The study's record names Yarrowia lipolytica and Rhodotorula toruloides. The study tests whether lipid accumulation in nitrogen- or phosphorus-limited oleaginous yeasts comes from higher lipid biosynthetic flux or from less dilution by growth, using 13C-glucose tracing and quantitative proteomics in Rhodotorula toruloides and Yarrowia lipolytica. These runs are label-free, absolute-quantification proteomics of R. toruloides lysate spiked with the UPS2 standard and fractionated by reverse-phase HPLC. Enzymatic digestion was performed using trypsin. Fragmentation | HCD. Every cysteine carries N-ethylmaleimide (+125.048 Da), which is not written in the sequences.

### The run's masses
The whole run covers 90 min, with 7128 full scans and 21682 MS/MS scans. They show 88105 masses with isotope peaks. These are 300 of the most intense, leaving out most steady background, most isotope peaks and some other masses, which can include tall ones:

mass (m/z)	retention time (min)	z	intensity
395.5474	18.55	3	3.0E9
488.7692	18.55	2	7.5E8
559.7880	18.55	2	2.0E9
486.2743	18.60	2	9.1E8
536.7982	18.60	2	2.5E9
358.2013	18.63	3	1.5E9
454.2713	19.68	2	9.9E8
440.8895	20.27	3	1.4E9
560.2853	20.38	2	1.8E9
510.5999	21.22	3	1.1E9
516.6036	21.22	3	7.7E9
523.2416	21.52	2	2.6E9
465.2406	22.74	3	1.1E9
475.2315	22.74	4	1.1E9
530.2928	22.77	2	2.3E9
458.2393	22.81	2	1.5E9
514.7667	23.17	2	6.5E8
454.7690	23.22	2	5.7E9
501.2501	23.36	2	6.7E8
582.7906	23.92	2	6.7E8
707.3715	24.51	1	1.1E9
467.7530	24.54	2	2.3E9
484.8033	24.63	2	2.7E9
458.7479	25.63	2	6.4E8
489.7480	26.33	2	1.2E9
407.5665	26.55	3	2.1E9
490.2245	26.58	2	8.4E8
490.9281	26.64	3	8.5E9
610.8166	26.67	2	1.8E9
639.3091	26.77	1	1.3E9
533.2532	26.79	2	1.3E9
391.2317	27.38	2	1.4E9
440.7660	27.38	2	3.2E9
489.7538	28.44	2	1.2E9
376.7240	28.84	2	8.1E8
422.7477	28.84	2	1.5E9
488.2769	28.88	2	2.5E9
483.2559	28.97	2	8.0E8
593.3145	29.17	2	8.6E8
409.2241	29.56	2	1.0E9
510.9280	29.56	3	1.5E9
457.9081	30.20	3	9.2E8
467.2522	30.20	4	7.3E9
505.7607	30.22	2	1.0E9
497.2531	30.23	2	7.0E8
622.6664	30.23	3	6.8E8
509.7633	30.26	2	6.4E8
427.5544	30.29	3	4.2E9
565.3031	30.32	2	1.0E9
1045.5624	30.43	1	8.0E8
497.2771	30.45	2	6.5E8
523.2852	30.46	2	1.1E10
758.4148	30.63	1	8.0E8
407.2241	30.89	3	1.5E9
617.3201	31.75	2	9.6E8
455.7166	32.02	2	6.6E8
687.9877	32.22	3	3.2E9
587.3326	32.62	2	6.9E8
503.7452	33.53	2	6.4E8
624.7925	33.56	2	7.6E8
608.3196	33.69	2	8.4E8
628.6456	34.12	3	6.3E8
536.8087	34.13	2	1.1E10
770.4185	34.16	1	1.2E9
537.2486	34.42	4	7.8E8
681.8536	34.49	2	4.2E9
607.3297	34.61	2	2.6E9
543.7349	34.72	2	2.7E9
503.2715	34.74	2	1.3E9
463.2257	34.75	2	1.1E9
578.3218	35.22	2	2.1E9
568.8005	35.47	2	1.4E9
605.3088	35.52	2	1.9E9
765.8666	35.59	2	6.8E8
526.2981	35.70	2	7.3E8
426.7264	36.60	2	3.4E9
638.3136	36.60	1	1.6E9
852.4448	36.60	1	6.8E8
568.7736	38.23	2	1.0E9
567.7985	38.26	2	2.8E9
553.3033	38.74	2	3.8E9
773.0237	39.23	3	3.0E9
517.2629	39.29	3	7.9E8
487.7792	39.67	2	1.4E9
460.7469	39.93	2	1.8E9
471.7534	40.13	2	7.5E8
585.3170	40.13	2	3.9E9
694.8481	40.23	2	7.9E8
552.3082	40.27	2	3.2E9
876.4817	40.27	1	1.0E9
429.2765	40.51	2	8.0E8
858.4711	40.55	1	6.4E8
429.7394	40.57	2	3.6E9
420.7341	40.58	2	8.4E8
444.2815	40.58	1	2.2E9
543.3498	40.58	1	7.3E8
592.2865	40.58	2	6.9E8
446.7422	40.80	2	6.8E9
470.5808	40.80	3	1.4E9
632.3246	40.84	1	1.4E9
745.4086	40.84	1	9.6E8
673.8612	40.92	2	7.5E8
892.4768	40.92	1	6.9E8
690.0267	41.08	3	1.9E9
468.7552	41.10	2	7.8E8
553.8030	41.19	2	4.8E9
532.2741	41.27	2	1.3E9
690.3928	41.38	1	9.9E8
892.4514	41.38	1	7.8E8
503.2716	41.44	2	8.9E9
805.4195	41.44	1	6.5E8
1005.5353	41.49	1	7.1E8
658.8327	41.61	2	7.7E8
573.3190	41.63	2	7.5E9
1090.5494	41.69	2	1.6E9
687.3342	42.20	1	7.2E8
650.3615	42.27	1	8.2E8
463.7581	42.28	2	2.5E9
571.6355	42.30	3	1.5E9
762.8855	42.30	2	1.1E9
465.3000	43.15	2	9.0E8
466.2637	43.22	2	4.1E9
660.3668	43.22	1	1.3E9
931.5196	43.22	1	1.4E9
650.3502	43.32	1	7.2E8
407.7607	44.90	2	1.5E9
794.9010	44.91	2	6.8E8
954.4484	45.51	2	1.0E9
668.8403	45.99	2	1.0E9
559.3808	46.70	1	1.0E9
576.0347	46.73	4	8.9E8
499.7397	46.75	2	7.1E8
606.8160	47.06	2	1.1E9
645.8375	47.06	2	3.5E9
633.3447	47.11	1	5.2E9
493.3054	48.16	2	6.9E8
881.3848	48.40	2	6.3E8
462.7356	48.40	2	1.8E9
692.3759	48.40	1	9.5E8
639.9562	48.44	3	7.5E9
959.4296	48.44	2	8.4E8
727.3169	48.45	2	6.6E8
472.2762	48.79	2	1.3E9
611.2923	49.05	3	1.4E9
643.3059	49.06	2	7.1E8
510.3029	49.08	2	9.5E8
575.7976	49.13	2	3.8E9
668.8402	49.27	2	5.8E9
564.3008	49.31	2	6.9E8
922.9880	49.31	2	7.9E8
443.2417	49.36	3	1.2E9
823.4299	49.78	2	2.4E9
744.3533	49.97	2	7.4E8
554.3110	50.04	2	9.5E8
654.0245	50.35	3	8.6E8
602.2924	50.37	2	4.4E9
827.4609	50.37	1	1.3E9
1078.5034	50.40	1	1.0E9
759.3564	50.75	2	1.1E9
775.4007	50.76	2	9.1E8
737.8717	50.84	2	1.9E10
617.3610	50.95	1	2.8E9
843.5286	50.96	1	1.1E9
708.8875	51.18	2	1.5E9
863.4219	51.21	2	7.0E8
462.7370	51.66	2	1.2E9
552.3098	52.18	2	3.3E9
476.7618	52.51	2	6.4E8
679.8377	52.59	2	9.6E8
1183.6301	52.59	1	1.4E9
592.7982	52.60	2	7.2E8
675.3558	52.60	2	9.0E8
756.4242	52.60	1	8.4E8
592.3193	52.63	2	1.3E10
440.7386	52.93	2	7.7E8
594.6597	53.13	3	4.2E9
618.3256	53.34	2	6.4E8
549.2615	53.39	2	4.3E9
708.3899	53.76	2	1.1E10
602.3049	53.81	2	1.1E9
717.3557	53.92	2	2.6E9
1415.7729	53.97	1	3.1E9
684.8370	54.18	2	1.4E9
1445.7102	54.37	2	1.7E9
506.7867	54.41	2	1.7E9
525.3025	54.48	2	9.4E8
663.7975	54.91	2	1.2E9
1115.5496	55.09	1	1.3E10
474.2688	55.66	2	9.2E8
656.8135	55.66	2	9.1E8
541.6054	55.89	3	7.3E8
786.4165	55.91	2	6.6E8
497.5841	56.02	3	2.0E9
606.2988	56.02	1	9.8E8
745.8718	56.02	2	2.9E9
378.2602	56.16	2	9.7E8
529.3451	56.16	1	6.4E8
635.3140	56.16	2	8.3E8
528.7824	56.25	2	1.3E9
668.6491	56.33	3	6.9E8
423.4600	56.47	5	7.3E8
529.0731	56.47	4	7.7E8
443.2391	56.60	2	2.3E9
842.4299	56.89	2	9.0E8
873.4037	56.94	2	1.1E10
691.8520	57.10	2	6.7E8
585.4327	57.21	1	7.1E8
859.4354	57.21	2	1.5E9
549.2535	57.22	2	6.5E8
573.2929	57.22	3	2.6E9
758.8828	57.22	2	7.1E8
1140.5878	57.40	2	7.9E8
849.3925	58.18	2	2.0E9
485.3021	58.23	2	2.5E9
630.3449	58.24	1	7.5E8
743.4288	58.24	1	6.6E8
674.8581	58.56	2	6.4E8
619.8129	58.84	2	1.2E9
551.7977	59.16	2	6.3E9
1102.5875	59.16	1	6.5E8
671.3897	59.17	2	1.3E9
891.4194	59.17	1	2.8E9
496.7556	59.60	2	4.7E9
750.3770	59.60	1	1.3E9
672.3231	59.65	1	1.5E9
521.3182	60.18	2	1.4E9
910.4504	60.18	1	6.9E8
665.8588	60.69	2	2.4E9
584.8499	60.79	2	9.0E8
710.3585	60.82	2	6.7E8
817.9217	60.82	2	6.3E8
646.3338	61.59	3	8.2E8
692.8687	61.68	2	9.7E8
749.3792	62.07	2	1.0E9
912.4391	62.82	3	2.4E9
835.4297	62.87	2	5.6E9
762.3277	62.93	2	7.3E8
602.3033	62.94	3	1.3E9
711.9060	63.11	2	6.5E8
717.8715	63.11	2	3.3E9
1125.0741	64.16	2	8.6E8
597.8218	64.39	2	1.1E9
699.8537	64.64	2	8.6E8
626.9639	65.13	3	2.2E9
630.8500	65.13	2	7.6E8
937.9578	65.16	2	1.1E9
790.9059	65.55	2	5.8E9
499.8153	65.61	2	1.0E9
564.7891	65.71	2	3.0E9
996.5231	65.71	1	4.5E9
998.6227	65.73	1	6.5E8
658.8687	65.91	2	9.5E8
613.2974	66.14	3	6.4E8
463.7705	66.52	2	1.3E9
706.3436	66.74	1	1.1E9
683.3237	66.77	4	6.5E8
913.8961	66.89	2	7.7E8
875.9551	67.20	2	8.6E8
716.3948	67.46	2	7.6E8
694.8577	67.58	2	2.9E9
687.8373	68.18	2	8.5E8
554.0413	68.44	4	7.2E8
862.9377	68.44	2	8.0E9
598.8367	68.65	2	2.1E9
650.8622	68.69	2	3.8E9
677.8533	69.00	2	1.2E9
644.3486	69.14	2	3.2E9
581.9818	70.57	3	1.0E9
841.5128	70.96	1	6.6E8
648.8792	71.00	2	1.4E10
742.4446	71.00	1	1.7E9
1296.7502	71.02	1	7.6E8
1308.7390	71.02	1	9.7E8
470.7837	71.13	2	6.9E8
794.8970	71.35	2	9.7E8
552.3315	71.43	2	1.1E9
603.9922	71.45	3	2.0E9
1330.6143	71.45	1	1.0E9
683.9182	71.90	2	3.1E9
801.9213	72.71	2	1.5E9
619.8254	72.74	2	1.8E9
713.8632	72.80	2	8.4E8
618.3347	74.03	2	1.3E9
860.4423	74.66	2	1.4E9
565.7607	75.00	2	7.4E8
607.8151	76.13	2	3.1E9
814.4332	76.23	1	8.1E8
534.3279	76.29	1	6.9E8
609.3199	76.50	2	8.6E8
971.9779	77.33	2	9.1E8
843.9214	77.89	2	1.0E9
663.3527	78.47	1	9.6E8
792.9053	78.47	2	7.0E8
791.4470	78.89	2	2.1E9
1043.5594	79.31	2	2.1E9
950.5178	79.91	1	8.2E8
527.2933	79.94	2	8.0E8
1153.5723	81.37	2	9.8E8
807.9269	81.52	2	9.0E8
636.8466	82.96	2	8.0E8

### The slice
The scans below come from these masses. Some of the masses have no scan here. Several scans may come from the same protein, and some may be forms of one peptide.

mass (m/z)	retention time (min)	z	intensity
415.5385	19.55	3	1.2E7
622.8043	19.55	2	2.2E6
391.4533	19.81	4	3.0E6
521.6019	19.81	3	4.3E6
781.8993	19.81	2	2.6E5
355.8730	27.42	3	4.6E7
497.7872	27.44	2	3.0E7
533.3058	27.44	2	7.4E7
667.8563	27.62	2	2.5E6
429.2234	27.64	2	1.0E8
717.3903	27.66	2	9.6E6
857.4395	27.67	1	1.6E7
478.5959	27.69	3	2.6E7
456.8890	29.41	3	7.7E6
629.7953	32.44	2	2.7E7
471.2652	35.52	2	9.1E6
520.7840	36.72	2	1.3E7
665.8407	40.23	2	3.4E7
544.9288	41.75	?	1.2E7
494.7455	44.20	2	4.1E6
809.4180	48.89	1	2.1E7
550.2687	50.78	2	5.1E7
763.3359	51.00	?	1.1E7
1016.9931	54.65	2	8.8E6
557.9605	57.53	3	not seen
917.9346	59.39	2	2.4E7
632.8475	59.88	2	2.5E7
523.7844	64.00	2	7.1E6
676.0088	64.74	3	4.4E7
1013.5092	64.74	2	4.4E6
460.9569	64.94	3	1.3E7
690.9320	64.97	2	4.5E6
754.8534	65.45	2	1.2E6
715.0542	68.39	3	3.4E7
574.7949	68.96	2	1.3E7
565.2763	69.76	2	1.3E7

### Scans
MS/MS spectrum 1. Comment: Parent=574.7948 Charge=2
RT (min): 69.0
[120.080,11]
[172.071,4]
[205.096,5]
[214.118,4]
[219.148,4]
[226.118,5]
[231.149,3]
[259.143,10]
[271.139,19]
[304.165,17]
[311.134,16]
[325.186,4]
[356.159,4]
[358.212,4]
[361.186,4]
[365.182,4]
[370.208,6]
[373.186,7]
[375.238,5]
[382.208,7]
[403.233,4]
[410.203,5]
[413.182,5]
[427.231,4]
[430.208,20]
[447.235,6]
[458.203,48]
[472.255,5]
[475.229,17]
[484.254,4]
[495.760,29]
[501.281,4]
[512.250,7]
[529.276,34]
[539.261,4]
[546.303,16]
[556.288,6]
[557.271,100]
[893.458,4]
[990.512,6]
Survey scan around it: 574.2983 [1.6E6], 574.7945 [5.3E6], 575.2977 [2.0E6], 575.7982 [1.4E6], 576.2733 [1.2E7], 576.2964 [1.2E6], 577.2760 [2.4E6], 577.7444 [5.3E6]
Explained peaks: none made
Hits: no reliable match

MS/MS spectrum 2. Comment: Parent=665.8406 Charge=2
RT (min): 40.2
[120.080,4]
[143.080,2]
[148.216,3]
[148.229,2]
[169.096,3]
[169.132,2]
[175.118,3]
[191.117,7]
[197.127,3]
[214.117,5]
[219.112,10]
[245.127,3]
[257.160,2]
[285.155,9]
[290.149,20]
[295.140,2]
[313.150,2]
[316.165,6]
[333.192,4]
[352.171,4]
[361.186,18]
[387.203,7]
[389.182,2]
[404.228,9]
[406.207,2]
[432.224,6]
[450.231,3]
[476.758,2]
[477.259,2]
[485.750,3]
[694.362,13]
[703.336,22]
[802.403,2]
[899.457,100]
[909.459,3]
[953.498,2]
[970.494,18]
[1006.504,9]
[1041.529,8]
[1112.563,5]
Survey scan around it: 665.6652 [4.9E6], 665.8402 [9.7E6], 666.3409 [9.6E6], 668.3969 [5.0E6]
Explained peaks:
175.118,y(1)
406.207,y(4)
703.336,y(7)
352.171,y(7)²⁺
802.403,y(8)
899.457,y(9)
450.231,y(9)²⁺
970.494,y(10)
485.750,y(10)²⁺
1041.529,y(11)
1112.563,y(12)
219.112,b(2)
290.149,b(3)
361.186,b(4)
432.224,b(5)
245.127,y(2)-NH3
191.117,a(2)
333.192,a(4)
404.228,a(5)
143.080,int(AA)
169.096,int(AP)
169.132,int(PV-CO)
197.127,int(PV)
214.117,int(AAA)
120.080,Imm-F
Hits:
  AFAAAPVPAESGSR, near certain, 99%

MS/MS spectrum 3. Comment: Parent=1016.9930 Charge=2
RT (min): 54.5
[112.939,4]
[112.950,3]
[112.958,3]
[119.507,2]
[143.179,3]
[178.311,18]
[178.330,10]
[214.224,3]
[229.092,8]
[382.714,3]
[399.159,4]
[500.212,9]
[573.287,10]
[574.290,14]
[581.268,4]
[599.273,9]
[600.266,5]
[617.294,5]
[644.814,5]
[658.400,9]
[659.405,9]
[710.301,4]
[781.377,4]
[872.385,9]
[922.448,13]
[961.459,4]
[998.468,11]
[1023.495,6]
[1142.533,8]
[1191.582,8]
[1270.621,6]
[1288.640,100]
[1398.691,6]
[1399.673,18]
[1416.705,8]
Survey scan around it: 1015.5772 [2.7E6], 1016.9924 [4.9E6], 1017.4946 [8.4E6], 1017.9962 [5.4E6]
Explained peaks:
922.448,y(8)
1023.495,y(9)
1191.582,y(11)
1288.640,y(12)
644.814,y(12)²⁺
1416.705,y(13)
229.092,b(2)
617.294,b(6)
1270.621,y(12)-H2O
1398.691,y(13)-H2O
1399.673,y(13)-NH3
399.159,b(4)-H2O
500.212,b(5)-H2O
599.273,b(6)-H2O
600.266,b(6)-NH3
Hits:
  NNTSTVQPPATPTTDVFDK, very likely, 90%

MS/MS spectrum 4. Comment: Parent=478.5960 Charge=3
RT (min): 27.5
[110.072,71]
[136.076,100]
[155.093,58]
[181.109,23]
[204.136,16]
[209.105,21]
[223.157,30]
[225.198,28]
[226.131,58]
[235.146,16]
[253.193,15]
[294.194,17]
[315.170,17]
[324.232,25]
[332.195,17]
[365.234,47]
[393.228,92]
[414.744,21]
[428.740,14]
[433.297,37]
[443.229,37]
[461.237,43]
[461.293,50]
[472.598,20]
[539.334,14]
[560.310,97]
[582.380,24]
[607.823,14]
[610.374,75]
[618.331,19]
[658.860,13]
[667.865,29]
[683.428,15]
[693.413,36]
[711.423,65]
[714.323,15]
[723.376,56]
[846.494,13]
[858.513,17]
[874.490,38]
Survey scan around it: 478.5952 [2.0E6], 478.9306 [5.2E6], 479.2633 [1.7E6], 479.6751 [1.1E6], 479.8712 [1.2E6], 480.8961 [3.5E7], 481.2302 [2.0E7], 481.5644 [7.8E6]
Explained peaks:
204.136,y(2)
332.195,y(3)
461.237,y(4)
560.310,y(5)
723.376,y(6)
618.331,y(11)²⁺
667.865,y(12)²⁺
539.334,b(5)
610.374,b(6)
711.423,b(7)
874.490,b(8)
315.170,y(3)-NH3
443.229,y(4)-H2O
658.860,y(12)-H2O²⁺
693.413,b(7)-H2O
428.740,b(8)-H2O²⁺
582.380,a(6)
683.428,a(7)
846.494,a(8)
472.598,precursor-H2O³⁺
136.076,Imm-Y
Hits:
  VVRPSATYVEQGK, near certain, 99%

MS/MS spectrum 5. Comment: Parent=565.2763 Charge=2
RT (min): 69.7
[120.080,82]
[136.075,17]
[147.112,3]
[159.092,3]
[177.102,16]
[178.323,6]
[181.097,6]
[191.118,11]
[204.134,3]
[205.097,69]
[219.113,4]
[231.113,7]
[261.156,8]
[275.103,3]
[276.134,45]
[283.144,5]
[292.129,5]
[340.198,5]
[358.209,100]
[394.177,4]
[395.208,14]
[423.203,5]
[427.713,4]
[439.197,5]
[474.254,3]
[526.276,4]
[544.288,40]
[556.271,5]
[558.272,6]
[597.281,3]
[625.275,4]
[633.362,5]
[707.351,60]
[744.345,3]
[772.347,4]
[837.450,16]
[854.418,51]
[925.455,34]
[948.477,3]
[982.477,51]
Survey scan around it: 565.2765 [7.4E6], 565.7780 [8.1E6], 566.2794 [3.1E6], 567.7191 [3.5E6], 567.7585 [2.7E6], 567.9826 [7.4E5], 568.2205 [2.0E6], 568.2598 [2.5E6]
Explained peaks:
147.112,y(1)
204.134,y(2)
261.156,y(3)
358.209,y(4)
544.288,y(5)
707.351,y(6)
854.418,y(7)
427.713,y(7)²⁺
925.455,y(8)
982.477,y(9)
205.097,b(2)
276.134,b(3)
423.203,b(4)
772.347,b(6)
340.198,y(4)-H2O
177.102,a(2)
395.208,a(4)
744.345,a(6)
556.271,precursor-H2O²⁺
191.118,int(AF-CO)
219.113,int(AF)
439.197,int(GAFY)
120.080,Imm-F
136.075,Imm-Y
159.092,Imm-W
Hits:
  FGAFYWPGGK, near certain, 99%

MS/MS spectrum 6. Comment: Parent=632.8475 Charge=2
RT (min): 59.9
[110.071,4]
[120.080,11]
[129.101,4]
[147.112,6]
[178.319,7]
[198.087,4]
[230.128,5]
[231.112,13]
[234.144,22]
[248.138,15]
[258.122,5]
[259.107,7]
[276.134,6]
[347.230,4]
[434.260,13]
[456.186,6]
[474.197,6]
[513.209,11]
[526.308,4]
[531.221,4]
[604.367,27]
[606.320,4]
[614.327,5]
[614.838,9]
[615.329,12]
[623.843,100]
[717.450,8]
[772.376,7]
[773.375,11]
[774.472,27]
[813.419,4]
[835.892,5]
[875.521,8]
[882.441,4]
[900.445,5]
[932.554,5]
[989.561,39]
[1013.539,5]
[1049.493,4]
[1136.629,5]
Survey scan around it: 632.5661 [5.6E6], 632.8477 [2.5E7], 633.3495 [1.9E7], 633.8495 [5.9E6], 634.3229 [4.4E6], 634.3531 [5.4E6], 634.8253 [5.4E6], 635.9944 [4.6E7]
Explained peaks:
147.112,y(1)
234.144,y(2)
347.230,y(3)
434.260,y(4)
604.367,y(6)
717.450,y(7)
774.472,y(8)
875.521,y(9)
989.561,y(11)
1136.629,y(12)
276.134,b(2)
129.101,y(1)-H2O
258.122,b(2)-H2O
259.107,b(2)-NH3
474.197,b(5)-NH3
531.221,b(6)-NH3
813.419,b(9)-H2O
1013.539,b(11)-H2O
248.138,a(2)
623.843,precursor-H2O²⁺
120.080,Imm-F
Hits:
  QFGGTGLGLSISK, near certain, 99%

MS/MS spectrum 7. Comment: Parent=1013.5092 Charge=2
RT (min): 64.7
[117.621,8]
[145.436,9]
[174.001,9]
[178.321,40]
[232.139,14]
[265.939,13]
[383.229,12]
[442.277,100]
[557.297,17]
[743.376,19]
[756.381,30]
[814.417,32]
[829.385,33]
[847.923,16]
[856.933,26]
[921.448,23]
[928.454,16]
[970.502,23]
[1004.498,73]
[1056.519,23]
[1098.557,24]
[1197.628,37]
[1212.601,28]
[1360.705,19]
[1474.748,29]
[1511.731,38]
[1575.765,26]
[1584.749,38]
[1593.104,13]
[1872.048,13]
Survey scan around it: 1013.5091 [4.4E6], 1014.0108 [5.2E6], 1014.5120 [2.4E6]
Explained peaks:
232.139,y(2)
442.277,y(4)
557.297,y(5)
743.376,y(6)
814.417,y(7)
970.502,y(9)
1098.557,y(10)
1197.628,y(11)
1360.705,y(12)
1474.748,y(13)
1575.765,y(14)
856.933,y(15)²⁺
921.448,y(16)²⁺
829.385,b(7)
928.454,b(8)
1056.519,b(9)
1212.601,b(11)
1584.749,b(14)
847.923,y(15)-H2O²⁺
1004.498,precursor-H2O²⁺
Hits:
  IAEHTNYVQGVAWDPLGR, likely, 65%
  IAEHTNYVQGVAWDPIGR, long shot, 35%

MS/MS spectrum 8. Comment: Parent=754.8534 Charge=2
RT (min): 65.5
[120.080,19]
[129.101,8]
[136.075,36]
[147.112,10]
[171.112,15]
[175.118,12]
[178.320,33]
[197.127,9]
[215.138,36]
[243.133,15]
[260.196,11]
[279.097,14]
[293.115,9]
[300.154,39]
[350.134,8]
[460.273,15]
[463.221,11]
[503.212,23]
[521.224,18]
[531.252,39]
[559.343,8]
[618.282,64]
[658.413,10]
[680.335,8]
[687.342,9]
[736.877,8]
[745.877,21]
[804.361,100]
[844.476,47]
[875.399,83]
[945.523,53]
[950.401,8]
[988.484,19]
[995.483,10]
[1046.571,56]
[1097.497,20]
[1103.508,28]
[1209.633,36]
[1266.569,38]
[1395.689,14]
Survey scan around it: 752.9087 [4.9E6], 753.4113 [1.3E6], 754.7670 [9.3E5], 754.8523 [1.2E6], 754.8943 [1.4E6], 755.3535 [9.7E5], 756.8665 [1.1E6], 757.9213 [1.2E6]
Explained peaks:
175.118,y(1)
531.252,y(5)
618.282,y(6)
804.361,y(7)
875.399,y(8)
988.484,y(9)
1103.508,y(10)
1266.569,y(11)
243.133,b(2)
521.224,b(4)
503.212,b(4)-H2O
215.138,a(2)
279.097,int(YD)
300.154,int(DLA)
136.075,Imm-Y
Hits:
  EIYDLAWSPSGDR, near certain, 99%

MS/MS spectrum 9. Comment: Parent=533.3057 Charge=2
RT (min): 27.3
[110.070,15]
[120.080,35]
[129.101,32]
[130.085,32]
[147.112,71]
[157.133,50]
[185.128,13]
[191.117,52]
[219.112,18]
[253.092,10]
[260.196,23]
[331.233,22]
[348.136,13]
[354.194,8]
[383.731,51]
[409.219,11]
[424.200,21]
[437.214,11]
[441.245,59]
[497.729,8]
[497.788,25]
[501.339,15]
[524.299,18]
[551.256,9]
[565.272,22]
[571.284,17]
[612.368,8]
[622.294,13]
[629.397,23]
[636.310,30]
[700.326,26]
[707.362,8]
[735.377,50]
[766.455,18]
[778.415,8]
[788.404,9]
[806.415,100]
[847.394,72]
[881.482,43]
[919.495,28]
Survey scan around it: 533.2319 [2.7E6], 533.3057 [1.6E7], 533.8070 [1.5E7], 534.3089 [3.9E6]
Explained peaks:
147.112,y(1)
260.196,y(2)
331.233,y(3)
501.339,y(5)
629.397,y(6)
766.455,y(7)
383.731,y(7)²⁺
881.482,y(8)
441.245,y(8)²⁺
497.788,y(9)²⁺
185.128,b(2)
437.214,b(4)
565.272,b(5)
636.310,b(6)
735.377,b(7)
806.415,b(8)
919.495,b(9)
129.101,y(1)-H2O
130.085,y(1)-NH3
612.368,y(6)-NH3
788.404,b(8)-H2O
157.133,a(2)
409.219,a(4)
778.415,a(8)
524.299,precursor-H2O²⁺
253.092,int(DH)
110.070,Imm-H
Hits:
  ALDHQAVAIK, near certain, 99%

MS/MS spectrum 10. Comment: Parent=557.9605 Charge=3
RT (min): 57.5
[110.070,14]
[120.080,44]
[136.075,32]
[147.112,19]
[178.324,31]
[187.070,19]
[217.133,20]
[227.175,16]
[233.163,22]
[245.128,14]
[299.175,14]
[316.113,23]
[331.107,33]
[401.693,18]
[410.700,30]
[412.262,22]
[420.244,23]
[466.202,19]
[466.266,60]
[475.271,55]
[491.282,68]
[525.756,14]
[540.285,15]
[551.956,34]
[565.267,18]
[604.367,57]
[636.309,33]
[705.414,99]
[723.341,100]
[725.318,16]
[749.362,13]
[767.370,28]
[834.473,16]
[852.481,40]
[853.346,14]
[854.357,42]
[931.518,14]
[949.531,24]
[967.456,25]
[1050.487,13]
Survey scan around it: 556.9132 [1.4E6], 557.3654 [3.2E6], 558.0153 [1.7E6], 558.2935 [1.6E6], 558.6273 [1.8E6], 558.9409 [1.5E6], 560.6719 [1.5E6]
Explained peaks:
147.112,y(1)
420.244,y(4)
491.282,y(5)
604.367,y(6)
705.414,y(7)
852.481,y(8)
949.531,y(9)
475.271,y(9)²⁺
466.202,b(5)
565.267,b(6)
636.309,b(7)
723.341,b(8)
410.700,b(9)²⁺
967.456,b(10)
834.473,y(8)-H2O
931.518,y(9)-H2O
466.266,y(9)-H2O²⁺
401.693,b(9)-H2O²⁺
525.756,b(11)-H2O²⁺
551.956,precursor-H2O³⁺
217.133,int(PF-CO)
245.128,int(PF)
110.070,Imm-H
120.080,Imm-F
Hits:
  GAEHAVASPFTLASSVK, near certain, 99%

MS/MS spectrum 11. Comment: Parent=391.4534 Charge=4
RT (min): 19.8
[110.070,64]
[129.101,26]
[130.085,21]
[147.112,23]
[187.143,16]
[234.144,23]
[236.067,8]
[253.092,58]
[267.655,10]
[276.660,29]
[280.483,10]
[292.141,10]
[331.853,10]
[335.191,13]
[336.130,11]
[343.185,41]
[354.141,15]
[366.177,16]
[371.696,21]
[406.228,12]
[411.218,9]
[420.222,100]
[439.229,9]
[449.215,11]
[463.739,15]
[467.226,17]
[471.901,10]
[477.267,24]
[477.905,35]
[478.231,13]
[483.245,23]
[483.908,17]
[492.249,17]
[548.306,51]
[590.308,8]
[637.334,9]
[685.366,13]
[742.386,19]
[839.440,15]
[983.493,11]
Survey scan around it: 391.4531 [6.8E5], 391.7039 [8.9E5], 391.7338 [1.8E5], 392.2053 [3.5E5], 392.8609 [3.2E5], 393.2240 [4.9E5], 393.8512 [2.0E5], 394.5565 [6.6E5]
Explained peaks:
147.112,y(1)
234.144,y(2)
335.191,y(3)
406.228,y(4)
477.267,y(5)
548.306,y(6)
685.366,y(7)
343.185,y(7)²⁺
742.386,y(8)
371.696,y(8)²⁺
839.440,y(9)
420.222,y(9)²⁺
280.483,y(9)³⁺
463.739,y(10)²⁺
983.493,y(11)
492.249,y(11)²⁺
483.908,y(15)³⁺
366.177,b(3)
467.226,b(4)
637.334,b(6)
411.218,b(8)²⁺
129.101,y(1)-H2O
130.085,y(1)-NH3
483.245,y(11)-H2O²⁺
590.308,y(13)-H2O²⁺
449.215,b(4)-H2O
439.229,a(4)
253.092,int(DH)
292.141,int(PGH)
336.130,int(DHT-H2O)
354.141,int(DHT)
110.070,Imm-H
Hits:
  LDHTLGSPGHAAATSK, near certain, 99%

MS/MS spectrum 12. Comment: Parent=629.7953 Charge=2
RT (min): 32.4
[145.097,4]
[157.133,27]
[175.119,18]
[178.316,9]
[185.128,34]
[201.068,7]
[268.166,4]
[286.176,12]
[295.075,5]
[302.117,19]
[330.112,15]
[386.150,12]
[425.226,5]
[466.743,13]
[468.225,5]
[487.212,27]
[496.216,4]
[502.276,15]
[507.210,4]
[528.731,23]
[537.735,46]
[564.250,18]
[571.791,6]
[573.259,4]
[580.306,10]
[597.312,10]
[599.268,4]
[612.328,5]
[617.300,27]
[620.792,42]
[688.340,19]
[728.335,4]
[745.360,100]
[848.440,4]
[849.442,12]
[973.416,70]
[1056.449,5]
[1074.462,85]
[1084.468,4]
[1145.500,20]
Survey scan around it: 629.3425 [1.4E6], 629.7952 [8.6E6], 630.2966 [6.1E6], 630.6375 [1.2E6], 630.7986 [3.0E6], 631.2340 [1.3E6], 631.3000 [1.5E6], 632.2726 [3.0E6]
Explained peaks:
175.119,y(1)
502.276,y(4)
617.300,y(5)
688.340,y(6)
745.360,y(7)
973.416,y(8)
487.212,y(8)²⁺
1074.462,y(9)
537.735,y(9)²⁺
1145.500,y(10)
573.259,y(10)²⁺
185.128,b(2)
286.176,b(3)
1084.468,b(10)
728.335,y(7)-NH3
1056.449,y(9)-H2O
528.731,y(9)-H2O²⁺
564.250,y(10)-H2O²⁺
268.166,b(3)-H2O
496.216,b(4)-H2O
157.133,a(2)
620.792,precursor-H2O²⁺
302.117,int(TC-CO)
330.112,int(TC)
Hits:
  LATCGADNNVR, near certain, 99%

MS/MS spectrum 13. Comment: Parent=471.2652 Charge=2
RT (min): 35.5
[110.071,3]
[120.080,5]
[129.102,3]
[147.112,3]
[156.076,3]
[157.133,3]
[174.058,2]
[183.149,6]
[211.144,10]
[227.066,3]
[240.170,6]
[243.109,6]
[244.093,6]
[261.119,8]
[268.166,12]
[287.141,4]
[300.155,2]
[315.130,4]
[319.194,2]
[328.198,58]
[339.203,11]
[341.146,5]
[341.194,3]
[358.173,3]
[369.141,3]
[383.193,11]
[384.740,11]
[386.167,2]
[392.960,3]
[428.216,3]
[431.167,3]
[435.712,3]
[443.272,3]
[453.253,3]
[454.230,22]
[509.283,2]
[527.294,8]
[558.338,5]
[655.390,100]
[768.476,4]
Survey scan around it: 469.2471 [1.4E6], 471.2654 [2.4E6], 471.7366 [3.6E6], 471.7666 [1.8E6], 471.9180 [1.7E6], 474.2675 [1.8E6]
Explained peaks:
147.112,y(1)
558.338,y(5)
655.390,y(6)
328.198,y(6)²⁺
768.476,y(7)
384.740,y(7)²⁺
174.058,b(1)
287.141,b(2)
129.102,y(1)-H2O
319.194,y(6)-H2O²⁺
183.149,int(IP-CO)
211.144,int(IP)
341.194,int(PSR)
509.283,int(PSRPA)
Hits:
  (+42.01)-MIPSRPAK, toss-up, 60%

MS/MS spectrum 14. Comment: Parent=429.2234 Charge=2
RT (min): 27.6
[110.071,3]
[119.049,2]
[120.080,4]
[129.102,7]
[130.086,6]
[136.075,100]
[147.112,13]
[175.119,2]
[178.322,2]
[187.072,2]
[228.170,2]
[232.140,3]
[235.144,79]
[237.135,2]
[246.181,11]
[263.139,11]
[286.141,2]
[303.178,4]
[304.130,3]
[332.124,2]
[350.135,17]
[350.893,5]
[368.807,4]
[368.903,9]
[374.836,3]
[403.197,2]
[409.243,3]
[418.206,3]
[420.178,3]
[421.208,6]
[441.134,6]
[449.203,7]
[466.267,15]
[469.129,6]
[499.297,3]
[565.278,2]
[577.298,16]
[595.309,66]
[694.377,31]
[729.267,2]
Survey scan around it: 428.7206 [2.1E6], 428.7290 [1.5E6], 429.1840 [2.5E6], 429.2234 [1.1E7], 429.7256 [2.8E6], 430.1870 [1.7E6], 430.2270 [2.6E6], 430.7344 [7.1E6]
Explained peaks:
147.112,y(1)
246.181,y(2)
409.243,y(3)
466.267,y(4)
595.309,y(5)
694.377,y(6)
263.139,b(2)
449.203,b(4)
129.102,y(1)-H2O
130.086,y(1)-NH3
228.170,y(2)-H2O
577.298,y(5)-H2O
235.144,a(2)
421.208,a(4)
187.072,int(EG)
286.141,int(VEG)
332.124,int(EGY-H2O)
350.135,int(EGY)
136.075,Imm-Y
Hits:
  YVEGYVK, near certain, 99%

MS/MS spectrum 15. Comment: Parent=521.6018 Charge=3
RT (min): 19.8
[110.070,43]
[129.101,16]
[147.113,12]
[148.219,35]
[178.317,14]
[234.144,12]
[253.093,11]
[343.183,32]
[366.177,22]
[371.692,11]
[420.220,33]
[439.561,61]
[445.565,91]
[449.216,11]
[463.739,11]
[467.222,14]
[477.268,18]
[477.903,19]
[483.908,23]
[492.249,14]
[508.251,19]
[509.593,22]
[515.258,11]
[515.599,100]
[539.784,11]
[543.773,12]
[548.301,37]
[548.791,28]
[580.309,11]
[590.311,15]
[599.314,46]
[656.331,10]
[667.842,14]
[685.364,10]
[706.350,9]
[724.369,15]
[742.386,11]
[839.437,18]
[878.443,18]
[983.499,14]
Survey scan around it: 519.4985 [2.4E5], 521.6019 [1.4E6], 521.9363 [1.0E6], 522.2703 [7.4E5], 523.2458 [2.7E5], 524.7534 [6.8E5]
The same neutral mass as scan 11, in a different charge state and at about the same time. Shared peaks include that scan's y(8), y(8)²⁺, y(9), y(9)²⁺, y(10)²⁺, y(11), y(11)²⁺ and y(15)³⁺.
Explained peaks:
147.113,y(1)
234.144,y(2)
477.268,y(5)
548.301,y(6)
685.364,y(7)
343.183,y(7)²⁺
742.386,y(8)
371.692,y(8)²⁺
839.437,y(9)
420.220,y(9)²⁺
463.739,y(10)²⁺
983.499,y(11)
492.249,y(11)²⁺
548.791,y(12)²⁺
599.314,y(13)²⁺
667.842,y(14)²⁺
445.565,y(14)³⁺
483.908,y(15)³⁺
366.177,b(3)
467.222,b(4)
580.309,b(5)
724.369,b(7)
878.443,b(9)
508.251,b(10)²⁺
543.773,b(11)²⁺
129.101,y(1)-H2O
539.784,y(12)-H2O²⁺
590.311,y(13)-H2O²⁺
449.216,b(4)-H2O
706.350,b(7)-H2O
656.331,b(14)-H2O²⁺
515.599,precursor-H2O³⁺
253.093,int(DH)
110.070,Imm-H
Hits:
  LDHTLGSPGHAAATSK, near certain, 99%

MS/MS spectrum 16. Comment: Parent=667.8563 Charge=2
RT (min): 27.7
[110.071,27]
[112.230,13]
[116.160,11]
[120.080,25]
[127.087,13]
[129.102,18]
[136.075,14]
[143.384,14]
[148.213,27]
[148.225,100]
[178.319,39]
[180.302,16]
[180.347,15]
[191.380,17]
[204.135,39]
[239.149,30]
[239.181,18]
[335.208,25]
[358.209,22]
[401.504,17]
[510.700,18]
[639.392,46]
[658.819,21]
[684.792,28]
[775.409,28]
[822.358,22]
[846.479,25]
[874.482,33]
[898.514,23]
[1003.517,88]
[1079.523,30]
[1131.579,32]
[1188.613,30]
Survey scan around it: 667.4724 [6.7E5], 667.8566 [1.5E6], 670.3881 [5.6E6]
Explained peaks:
204.135,y(2)
1079.523,y(10)
775.409,b(7)
874.482,b(8)
1003.517,b(9)
1131.579,b(10)
1188.613,b(11)
129.102,y(1)-H2O
239.149,b(2)-NH3
846.479,a(8)
136.075,Imm-Y
Hits:
  VRPSATYVEQGK, near certain, 99%

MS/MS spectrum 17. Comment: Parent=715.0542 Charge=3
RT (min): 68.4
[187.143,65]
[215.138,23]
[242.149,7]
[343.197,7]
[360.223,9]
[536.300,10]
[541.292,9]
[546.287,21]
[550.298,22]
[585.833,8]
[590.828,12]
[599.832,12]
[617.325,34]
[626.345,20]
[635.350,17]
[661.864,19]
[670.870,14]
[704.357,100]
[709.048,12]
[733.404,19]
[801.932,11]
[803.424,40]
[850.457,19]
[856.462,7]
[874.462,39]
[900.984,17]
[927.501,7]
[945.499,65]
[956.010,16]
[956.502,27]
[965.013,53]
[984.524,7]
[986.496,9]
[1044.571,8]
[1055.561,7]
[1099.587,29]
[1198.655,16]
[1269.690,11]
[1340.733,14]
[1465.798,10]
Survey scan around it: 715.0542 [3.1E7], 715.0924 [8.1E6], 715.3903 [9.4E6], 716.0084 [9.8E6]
Explained peaks:
360.223,y(4)
546.287,y(6)
617.325,y(7)
704.357,y(8)
803.424,y(9)
874.462,y(10)
945.499,y(11)
1044.571,y(12)
1465.798,y(16)
733.404,y(16)²⁺
801.932,y(17)²⁺
850.457,y(18)²⁺
900.984,y(19)²⁺
965.013,y(20)²⁺
215.138,b(2)
343.197,b(3)
541.292,b(5)
986.496,b(9)
1099.587,b(10)
550.298,b(10)²⁺
1198.655,b(11)
599.832,b(11)²⁺
1269.690,b(12)
635.350,b(12)²⁺
1340.733,b(13)
670.870,b(13)²⁺
956.010,y(20)-H2O²⁺
956.502,y(20)-NH3²⁺
590.828,b(11)-H2O²⁺
626.345,b(12)-H2O²⁺
661.864,b(13)-H2O²⁺
187.143,a(2)
709.048,precursor-H2O³⁺
242.149,int(LQ)
Hits:
  TLQTPHPPNLVAAVSAADAAAK, near certain, 99%

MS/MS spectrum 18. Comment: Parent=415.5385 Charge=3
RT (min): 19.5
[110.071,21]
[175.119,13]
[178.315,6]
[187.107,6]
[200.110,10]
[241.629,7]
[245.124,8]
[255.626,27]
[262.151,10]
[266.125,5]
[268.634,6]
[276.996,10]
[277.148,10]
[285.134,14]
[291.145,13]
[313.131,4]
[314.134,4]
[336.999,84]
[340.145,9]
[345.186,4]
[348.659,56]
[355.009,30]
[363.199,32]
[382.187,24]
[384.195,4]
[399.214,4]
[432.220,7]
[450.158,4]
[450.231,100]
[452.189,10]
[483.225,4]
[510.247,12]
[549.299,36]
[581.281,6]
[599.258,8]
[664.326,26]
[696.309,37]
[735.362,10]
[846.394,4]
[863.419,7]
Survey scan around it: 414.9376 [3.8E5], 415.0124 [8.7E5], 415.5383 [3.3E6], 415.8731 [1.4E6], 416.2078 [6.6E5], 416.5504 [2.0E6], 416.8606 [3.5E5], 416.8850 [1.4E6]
Explained peaks:
175.119,y(1)
262.151,y(2)
363.199,y(3)
450.231,y(4)
549.299,y(5)
664.326,y(6)
735.362,y(7)
863.419,y(8)
382.187,b(3)
510.247,b(4)
255.626,b(4)²⁺
581.281,b(5)
291.145,b(5)²⁺
696.309,b(6)
348.659,b(6)²⁺
345.186,y(3)-H2O
432.220,y(4)-H2O
846.394,y(8)-NH3
340.145,b(6)-NH3²⁺
483.225,b(9)-H2O²⁺
187.107,int(VS)
266.125,int(HQ)
285.134,int(FH)
452.189,int(HQAD)
110.071,Imm-H
Hits:
  PFHQADVSTSR, near certain, 99%

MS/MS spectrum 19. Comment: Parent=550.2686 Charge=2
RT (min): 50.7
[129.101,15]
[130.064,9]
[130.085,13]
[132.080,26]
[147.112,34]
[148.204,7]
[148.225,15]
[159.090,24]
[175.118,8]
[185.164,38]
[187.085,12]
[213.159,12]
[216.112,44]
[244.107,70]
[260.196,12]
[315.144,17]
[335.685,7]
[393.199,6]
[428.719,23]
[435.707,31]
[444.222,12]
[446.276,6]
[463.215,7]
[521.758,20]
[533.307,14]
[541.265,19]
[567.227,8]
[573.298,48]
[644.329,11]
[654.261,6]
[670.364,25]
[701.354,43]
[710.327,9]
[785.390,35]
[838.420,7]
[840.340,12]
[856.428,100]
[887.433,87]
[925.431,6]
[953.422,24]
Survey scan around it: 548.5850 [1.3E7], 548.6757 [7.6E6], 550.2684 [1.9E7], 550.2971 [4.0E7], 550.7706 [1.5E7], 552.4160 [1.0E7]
Explained peaks:
147.112,y(1)
260.196,y(2)
446.276,y(3)
533.307,y(4)
670.364,y(5)
335.685,y(5)²⁺
785.390,y(6)
393.199,y(6)²⁺
856.428,y(7)
428.719,y(7)²⁺
521.758,y(8)²⁺
244.107,b(2)
315.144,b(3)
567.227,b(5)
654.261,b(6)
840.340,b(7)
953.422,b(8)
129.101,y(1)-H2O
130.085,y(1)-NH3
838.420,y(7)-H2O
216.112,a(2)
925.431,a(8)
541.265,precursor-H2O²⁺
159.090,Imm-W
Hits:
  GWADHSWLK, near certain, 99%
Likely also present: IVWGAPSVDR (2+), giving y(1) 175.118, b(2) 213.159, y(5) 573.298, y(6) 644.329, y(7) 701.354, y(8) 887.433

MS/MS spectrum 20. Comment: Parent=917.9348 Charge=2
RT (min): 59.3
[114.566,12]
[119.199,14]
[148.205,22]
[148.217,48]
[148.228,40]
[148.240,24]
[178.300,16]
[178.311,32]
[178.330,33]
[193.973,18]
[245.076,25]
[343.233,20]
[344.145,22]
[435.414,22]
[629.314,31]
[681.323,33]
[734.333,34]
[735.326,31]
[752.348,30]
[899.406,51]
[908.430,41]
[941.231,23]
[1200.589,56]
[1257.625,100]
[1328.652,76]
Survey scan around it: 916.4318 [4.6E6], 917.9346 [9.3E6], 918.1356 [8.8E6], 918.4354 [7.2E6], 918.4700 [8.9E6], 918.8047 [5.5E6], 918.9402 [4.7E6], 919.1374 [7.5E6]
Explained peaks:
1200.589,y(11)
1257.625,y(12)
629.314,y(12)²⁺
1328.652,y(13)
245.076,b(2)
344.145,b(3)
Hits:
  EDVYAGPDNAISVTPMR, very likely, 90%

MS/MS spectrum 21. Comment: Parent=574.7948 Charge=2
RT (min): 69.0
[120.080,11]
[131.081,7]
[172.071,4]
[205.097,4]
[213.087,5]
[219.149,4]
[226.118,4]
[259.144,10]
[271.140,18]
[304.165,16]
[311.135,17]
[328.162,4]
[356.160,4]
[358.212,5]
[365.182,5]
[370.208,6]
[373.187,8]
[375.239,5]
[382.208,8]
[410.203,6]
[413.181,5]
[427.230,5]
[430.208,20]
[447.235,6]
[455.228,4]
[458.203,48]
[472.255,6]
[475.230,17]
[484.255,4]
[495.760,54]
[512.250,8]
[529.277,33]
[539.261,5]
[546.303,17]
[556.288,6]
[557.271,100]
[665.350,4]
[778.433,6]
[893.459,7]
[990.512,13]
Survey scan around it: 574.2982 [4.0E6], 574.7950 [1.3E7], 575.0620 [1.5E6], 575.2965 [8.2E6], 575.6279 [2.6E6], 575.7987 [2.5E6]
Explained peaks:
665.350,y(5)
778.433,y(6)
893.459,y(7)
447.235,y(7)²⁺
990.512,y(8)
495.760,y(8)²⁺
131.081,a(2)
120.080,Imm-F
Hits:
  SAPDLLEEFK, likely, 80%

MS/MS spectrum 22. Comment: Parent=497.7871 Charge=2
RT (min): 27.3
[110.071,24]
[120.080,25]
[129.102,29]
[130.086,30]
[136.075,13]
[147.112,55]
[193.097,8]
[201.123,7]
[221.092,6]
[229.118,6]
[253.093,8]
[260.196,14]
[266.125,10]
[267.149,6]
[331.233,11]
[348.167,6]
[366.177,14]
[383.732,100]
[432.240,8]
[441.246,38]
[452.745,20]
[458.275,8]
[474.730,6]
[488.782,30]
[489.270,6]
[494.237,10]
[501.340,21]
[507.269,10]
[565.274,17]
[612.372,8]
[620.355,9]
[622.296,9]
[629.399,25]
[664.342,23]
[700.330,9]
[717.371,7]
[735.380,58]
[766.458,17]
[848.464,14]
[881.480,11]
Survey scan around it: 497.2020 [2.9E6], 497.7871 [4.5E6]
Compared with scan 9, the neutral mass is about 71.04 Da lighter. The two peak together, so the shorter may have broken off the longer in the ion source. Recurring here: that scan's y(2), y(3), y(5), y(6), y(7), y(7)²⁺, y(8) and y(8)²⁺. Moved by the same mass: scan 9's b(4) to 366.177 (b(3) here), b(5) to 494.237 (b(4) here), b(6) to 565.274 (b(5) here), b(7) to 664.342 (b(6) here), b(8) to 735.380 (b(7) here).
Explained peaks:
147.112,y(1)
260.196,y(2)
331.233,y(3)
501.340,y(5)
629.399,y(6)
766.458,y(7)
383.732,y(7)²⁺
881.480,y(8)
441.246,y(8)²⁺
229.118,b(2)
366.177,b(3)
494.237,b(4)
565.274,b(5)
664.342,b(6)
735.380,b(7)
848.464,b(8)
129.102,y(1)-H2O
130.086,y(1)-NH3
612.372,y(6)-NH3
432.240,y(8)-H2O²⁺
348.167,b(3)-H2O
717.371,b(7)-H2O
201.123,a(2)
488.782,precursor-H2O²⁺
489.270,precursor-NH3²⁺
253.093,int(DH)
266.125,int(HQ)
110.071,Imm-H
Hits:
  LDHQAVAIK, near certain, 99%

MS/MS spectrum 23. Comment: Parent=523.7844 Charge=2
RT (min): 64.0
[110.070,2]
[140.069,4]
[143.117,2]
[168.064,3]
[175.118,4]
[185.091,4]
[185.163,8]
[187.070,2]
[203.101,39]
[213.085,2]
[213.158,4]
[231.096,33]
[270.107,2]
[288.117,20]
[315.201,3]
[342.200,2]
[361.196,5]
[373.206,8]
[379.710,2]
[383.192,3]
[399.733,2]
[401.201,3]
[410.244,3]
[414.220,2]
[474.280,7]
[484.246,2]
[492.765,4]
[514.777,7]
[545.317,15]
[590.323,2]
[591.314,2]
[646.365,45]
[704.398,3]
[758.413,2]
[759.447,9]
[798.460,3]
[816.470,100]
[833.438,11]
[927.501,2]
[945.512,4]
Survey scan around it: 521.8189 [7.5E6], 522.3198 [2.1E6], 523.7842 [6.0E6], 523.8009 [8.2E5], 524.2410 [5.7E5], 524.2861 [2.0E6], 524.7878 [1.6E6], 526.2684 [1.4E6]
Explained peaks:
175.118,y(1)
361.196,y(2)
474.280,y(3)
545.317,y(4)
646.365,y(5)
759.447,y(6)
816.470,y(7)
945.512,y(8)
231.096,b(2)
288.117,b(3)
401.201,b(4)
798.460,y(7)-H2O
399.733,y(7)-H2O²⁺
927.501,y(8)-H2O
213.085,b(2)-H2O
270.107,b(3)-H2O
383.192,b(4)-H2O
203.101,a(2)
373.206,a(4)
514.777,precursor-H2O²⁺
187.070,int(EG)
Hits:
  TEGLTALWR, near certain, 99%

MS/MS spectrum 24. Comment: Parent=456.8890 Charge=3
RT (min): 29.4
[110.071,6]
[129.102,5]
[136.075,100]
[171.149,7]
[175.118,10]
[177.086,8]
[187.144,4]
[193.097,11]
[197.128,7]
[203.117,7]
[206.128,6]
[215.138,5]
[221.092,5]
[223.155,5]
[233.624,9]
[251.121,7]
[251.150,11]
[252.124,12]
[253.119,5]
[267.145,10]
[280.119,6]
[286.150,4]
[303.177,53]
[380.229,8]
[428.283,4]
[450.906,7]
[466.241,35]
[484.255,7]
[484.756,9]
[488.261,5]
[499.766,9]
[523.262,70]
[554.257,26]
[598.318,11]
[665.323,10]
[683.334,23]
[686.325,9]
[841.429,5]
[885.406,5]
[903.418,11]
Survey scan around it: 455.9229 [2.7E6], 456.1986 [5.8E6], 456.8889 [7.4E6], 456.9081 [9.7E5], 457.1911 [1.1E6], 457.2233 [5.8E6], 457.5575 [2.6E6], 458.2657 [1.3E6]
Explained peaks: none made
Hits: no peptide assigned

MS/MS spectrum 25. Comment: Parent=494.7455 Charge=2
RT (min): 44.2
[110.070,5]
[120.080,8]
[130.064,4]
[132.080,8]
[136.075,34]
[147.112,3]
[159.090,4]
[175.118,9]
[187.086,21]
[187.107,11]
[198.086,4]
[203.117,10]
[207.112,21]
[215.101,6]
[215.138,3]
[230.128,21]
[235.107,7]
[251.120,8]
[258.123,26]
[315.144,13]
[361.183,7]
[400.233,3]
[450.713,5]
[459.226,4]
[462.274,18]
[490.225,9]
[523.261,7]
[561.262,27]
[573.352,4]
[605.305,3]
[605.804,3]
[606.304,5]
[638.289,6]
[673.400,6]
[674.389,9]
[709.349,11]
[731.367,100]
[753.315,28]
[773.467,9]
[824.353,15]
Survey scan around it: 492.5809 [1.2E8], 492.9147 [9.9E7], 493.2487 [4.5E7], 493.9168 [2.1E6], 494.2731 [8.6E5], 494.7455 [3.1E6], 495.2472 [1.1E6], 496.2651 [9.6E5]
Explained peaks:
175.118,y(1)
361.183,y(3)
490.225,y(4)
561.262,y(5)
731.367,y(7)
459.226,y(8)²⁺
258.123,b(2)
315.144,b(3)
450.713,y(8)-NH3²⁺
230.128,a(2)
159.090,Imm-W
Hits:
  AWGLAEADR, near certain, 99%

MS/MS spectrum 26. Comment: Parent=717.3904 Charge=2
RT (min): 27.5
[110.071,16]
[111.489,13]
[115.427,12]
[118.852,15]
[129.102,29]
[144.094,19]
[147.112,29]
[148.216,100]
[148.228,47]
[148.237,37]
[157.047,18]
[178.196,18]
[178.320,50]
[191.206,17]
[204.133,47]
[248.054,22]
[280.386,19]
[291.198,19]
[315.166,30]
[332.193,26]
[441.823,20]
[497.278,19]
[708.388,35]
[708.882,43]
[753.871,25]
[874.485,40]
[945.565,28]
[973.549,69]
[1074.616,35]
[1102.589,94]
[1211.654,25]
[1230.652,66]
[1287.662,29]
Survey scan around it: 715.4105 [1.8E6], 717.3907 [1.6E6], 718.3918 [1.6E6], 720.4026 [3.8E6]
Same neutral mass as scan 4, at another charge and at about the same time. The peaks in common include that scan's b(8), y(2) and y(3).
Explained peaks:
147.112,y(1)
204.133,y(2)
332.193,y(3)
874.485,b(8)
973.549,b(9)
1102.589,b(10)
1230.652,b(11)
1287.662,b(12)
129.102,y(1)-H2O
315.166,y(3)-NH3
708.388,precursor-H2O²⁺
708.882,precursor-NH3²⁺
Hits:
  VVRPSATYVEQGK, very likely, 90%

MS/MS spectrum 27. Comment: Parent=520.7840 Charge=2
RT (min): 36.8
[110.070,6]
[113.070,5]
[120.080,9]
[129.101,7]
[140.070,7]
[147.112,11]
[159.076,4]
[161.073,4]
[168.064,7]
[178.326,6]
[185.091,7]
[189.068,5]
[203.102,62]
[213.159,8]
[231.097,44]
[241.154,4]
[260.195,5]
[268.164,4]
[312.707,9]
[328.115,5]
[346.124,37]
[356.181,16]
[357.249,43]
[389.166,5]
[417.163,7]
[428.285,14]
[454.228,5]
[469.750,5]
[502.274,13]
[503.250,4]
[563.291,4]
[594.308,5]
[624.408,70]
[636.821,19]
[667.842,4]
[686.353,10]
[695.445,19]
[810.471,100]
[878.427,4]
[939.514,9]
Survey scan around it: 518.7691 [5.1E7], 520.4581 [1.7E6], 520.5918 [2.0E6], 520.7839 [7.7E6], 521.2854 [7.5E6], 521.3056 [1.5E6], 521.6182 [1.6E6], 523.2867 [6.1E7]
Explained peaks:
147.112,y(1)
260.195,y(2)
357.249,y(3)
428.285,y(4)
624.408,y(6)
312.707,y(6)²⁺
695.445,y(7)
810.471,y(8)
939.514,y(9)
231.097,b(2)
346.124,b(3)
417.163,b(4)
129.101,y(1)-H2O
328.115,b(3)-H2O
203.102,a(2)
389.166,a(4)
268.164,int(APV)
Hits:
  TEDAPVAPLK, near certain, 99%

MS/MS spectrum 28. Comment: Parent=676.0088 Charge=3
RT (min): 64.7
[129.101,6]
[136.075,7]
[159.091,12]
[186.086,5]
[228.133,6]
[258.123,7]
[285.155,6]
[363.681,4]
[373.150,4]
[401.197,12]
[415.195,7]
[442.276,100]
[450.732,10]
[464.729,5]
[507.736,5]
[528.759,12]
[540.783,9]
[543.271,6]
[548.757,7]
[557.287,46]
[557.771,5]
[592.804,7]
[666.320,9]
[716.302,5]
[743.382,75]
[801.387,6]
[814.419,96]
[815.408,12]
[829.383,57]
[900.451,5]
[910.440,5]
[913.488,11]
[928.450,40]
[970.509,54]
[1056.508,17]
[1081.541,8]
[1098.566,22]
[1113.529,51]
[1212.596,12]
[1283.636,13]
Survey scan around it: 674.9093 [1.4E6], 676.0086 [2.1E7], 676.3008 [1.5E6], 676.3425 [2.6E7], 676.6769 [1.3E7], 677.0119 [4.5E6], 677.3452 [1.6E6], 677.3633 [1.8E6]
Explained peaks:
442.276,y(4)
743.382,y(6)
814.419,y(7)
913.488,y(8)
970.509,y(9)
1098.566,y(10)
666.320,b(6)
829.383,b(7)
415.195,b(7)²⁺
928.450,b(8)
464.729,b(8)²⁺
1056.508,b(9)
528.759,b(9)²⁺
1113.529,b(10)
1212.596,b(11)
1283.636,b(12)
363.681,y(6)-NH3²⁺
1081.541,y(10)-NH3
540.783,y(10)-H2O²⁺
910.440,b(8)-H2O
548.757,b(10)-NH3²⁺
801.387,a(7)
900.451,a(8)
186.086,int(QG)
228.133,int(VQ)
258.123,int(AW)
285.155,int(VQG)
373.150,int(AWD)
136.075,Imm-Y
159.091,Imm-W
Hits:
  IAEHTNYVQGVAWDPLGR, toss-up, 60%
  IAEHTNYVQGVAWDPIGR, long shot, 30%

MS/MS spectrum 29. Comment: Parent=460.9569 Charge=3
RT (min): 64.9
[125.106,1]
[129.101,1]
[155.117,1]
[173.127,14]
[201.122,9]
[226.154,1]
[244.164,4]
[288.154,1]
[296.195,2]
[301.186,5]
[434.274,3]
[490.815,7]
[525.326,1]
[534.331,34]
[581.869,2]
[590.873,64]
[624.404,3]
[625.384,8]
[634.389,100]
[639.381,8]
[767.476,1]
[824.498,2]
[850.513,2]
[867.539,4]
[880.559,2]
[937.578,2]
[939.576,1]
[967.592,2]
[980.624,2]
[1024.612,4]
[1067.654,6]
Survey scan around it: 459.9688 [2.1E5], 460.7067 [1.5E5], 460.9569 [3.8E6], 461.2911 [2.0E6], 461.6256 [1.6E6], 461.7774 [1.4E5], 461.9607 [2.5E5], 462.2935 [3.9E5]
Explained peaks:
244.164,y(2)
301.186,y(3)
624.404,y(6)
867.539,y(8)
434.274,y(8)²⁺
980.624,y(9)
490.815,y(9)²⁺
1067.654,y(10)
534.331,y(10)²⁺
590.873,y(11)²⁺
634.389,y(12)²⁺
201.122,b(2)
967.592,b(9)
129.101,y(1)-H2O
226.154,y(2)-H2O
850.513,y(8)-NH3
525.326,y(10)-H2O²⁺
581.869,y(11)-H2O²⁺
625.384,y(12)-H2O²⁺
296.195,b(3)-H2O
173.127,a(2)
288.154,int(SLS)
Hits:
  LSLSLSRPLLGPK, near certain, 99%

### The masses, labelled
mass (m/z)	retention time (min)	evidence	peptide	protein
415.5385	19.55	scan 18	PFHQADVSTSR	histidine kinase (A0A0K3CRZ3)
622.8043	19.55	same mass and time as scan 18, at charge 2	PFHQADVSTSR	histidine kinase (A0A0K3CRZ3)
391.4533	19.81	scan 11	LDHTLGSPGHAAATSK	Uncharacterized protein (A0A0K3CG10)
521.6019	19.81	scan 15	LDHTLGSPGHAAATSK	Uncharacterized protein (A0A0K3CG10)
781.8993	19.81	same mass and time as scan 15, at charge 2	LDHTLGSPGHAAATSK	Uncharacterized protein (A0A0K3CG10)
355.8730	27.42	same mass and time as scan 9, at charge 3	ALDHQAVAIK	Histone deacetylase interacting domain-containing protein (A0A2T0A540)
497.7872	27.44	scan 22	LDHQAVAIK	Histone deacetylase interacting domain-containing protein (A0A2T0A540)
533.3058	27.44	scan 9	ALDHQAVAIK	Histone deacetylase interacting domain-containing protein (A0A2T0A540)
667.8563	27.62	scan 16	VRPSATYVEQGK	FGENESH: predicted gene_17.15 protein (A0A0K3CVH3)
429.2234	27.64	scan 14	YVEGYVK	Histone deacetylase interacting domain-containing protein (A0A2T0A540)
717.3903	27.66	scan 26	VVRPSATYVEQGK	FGENESH: predicted gene_17.15 protein (A0A0K3CVH3)
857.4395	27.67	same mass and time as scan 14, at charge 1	YVEGYVK	Histone deacetylase interacting domain-containing protein (A0A2T0A540)
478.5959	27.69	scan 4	VVRPSATYVEQGK	FGENESH: predicted gene_17.15 protein (A0A0K3CVH3)
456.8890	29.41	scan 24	unlabelled	-
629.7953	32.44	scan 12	LATCGADNNVR	CAF1B/HIR1 beta-propeller domain-containing protein (A0A2T0A1S0)
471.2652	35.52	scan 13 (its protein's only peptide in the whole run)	(+42.01)-MIPSRPAK (uncertain)	Uncharacterized protein (A0A2S9ZVM2), if the peptide is right (rests on one peptide)
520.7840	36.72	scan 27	TEDAPVAPLK	Uncharacterized protein (A0A0K3CG10)
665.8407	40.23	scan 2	AFAAAPVPAESGSR	BY PROTMAP: gi|342321538|gb|EGU13471.1| Pirin domain-containing protein [Rhodotorula glutinis ATCC 204091] (A0A0K3CHY7)
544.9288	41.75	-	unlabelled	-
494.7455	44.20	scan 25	AWGLAEADR	BY PROTMAP: gi|472585471|gb|EMS23025.1| acetyltransferase GNAT family [Rhodosporidium toruloides NP11] gi|647399415|emb|CDR44166.1| RHTO0S09e00760g1_1 [Rhodosporidium toruloides] (A0A0K3CMN7)
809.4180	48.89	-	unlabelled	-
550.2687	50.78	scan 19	GWADHSWLK	BY PROTMAP: gi|342321538|gb|EGU13471.1| Pirin domain-containing protein [Rhodotorula glutinis ATCC 204091] (A0A0K3CHY7)
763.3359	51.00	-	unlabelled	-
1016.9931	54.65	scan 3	NNTSTVQPPATPTTDVFDK	BY PROTMAP: gi|342321538|gb|EGU13471.1| Pirin domain-containing protein [Rhodotorula glutinis ATCC 204091] (A0A0K3CHY7)
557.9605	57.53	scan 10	GAEHAVASPFTLASSVK	FGENESH: predicted gene_17.15 protein (A0A0K3CVH3)
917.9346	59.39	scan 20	EDVYAGPDNAISVTPMR	BY PROTMAP: gi|472585471|gb|EMS23025.1| acetyltransferase GNAT family [Rhodosporidium toruloides NP11] gi|647399415|emb|CDR44166.1| RHTO0S09e00760g1_1 [Rhodosporidium toruloides] (A0A0K3CMN7)
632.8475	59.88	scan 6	QFGGTGLGLSISK	histidine kinase (A0A0K3CRZ3)
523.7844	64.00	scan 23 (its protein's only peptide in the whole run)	TEGLTALWR	Mitochondrial carrier domain-containing protein (A0A0K3CNC5) (rests on one peptide)
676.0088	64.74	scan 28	IAEHTNYVQGVAWDPLGR (I or L uncertain)	CAF1B/HIR1 beta-propeller domain-containing protein (A0A2T0A1S0)
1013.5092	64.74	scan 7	IAEHTNYVQGVAWDPLGR (I or L uncertain)	CAF1B/HIR1 beta-propeller domain-containing protein (A0A2T0A1S0)
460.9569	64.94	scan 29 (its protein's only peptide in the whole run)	LSLSLSRPLLGPK	Rho GTPase activation protein (A0A2T0AGP9) (rests on one peptide)
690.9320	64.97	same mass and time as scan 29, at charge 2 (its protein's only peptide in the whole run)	LSLSLSRPLLGPK	Rho GTPase activation protein (A0A2T0AGP9) (rests on one peptide)
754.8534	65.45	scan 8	EIYDLAWSPSGDR	CAF1B/HIR1 beta-propeller domain-containing protein (A0A2T0A1S0)
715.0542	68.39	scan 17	TLQTPHPPNLVAAVSAADAAAK	histidine kinase (A0A0K3CRZ3)
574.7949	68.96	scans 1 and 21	SAPDLLEEFK (uncertain)	Histone deacetylase interacting domain-containing protein (A0A2T0A540), if the peptide is right
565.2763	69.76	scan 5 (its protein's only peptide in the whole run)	FGAFYWPGGK	Actin-like protein ARP6 (A0A0K3CR07) (rests on one peptide)

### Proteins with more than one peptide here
- Scans 2, 3 and 19: 3 peptides of BY PROTMAP: gi|342321538|gb|EGU13471.1| Pirin domain-containing protein [Rhodotorula glutinis ATCC 204091] (FGENESH: predicted gene_8.289, A0A0K3CHY7). These scans cover residues 1131-1163 and 1585-1593 of its 1845 residues.
- Scans 4, 10, 16 and 26: 3 peptides of FGENESH: predicted gene_17.15 protein (FGENESH: predicted gene_17.15, A0A0K3CVH3). These scans cover residues 141-153 and 358-374 of its 676 residues.
- Scans 6, 17 and 18: 3 peptides of histidine kinase (FGENESH: predicted gene_11.303, A0A0K3CRZ3). These scans cover residues 1366-1389 and 1561-1582 of its 1632 residues.
- Scans 7, 8, 12 and 28: 3 peptides of CAF1B/HIR1 beta-propeller domain-containing protein (AAT19DRAFT_10067, A0A2T0A1S0). These scans cover residues 60-70, 198-210 and 234-251 of its 880 residues.
- Scans 9, 14 and 22: 3 peptides of Histone deacetylase interacting domain-containing protein (AAT19DRAFT_15878, A0A2T0A540). These scans cover residues 781-790 and 1298-1304 of its 1481 residues. Scan 21 may belong here too.
- Scans 11, 15 and 27: 2 peptides of Uncharacterized protein (FGENESH: predicted gene_8.375, A0A0K3CG10). These scans cover residues 808-817 and 1001-1016 of its 1130 residues.
- Scans 20 and 25: 2 peptides of BY PROTMAP: gi|472585471|gb|EMS23025.1| acetyltransferase GNAT family [Rhodosporidium toruloides NP11] gi|647399415|emb|CDR44166.1| RHTO0S09e00760g1_1 [Rhodosporidium toruloides] (FGENESH: predicted gene_11.304, A0A0K3CMN7). These scans cover residues 360-368 and 600-616 of its 623 residues.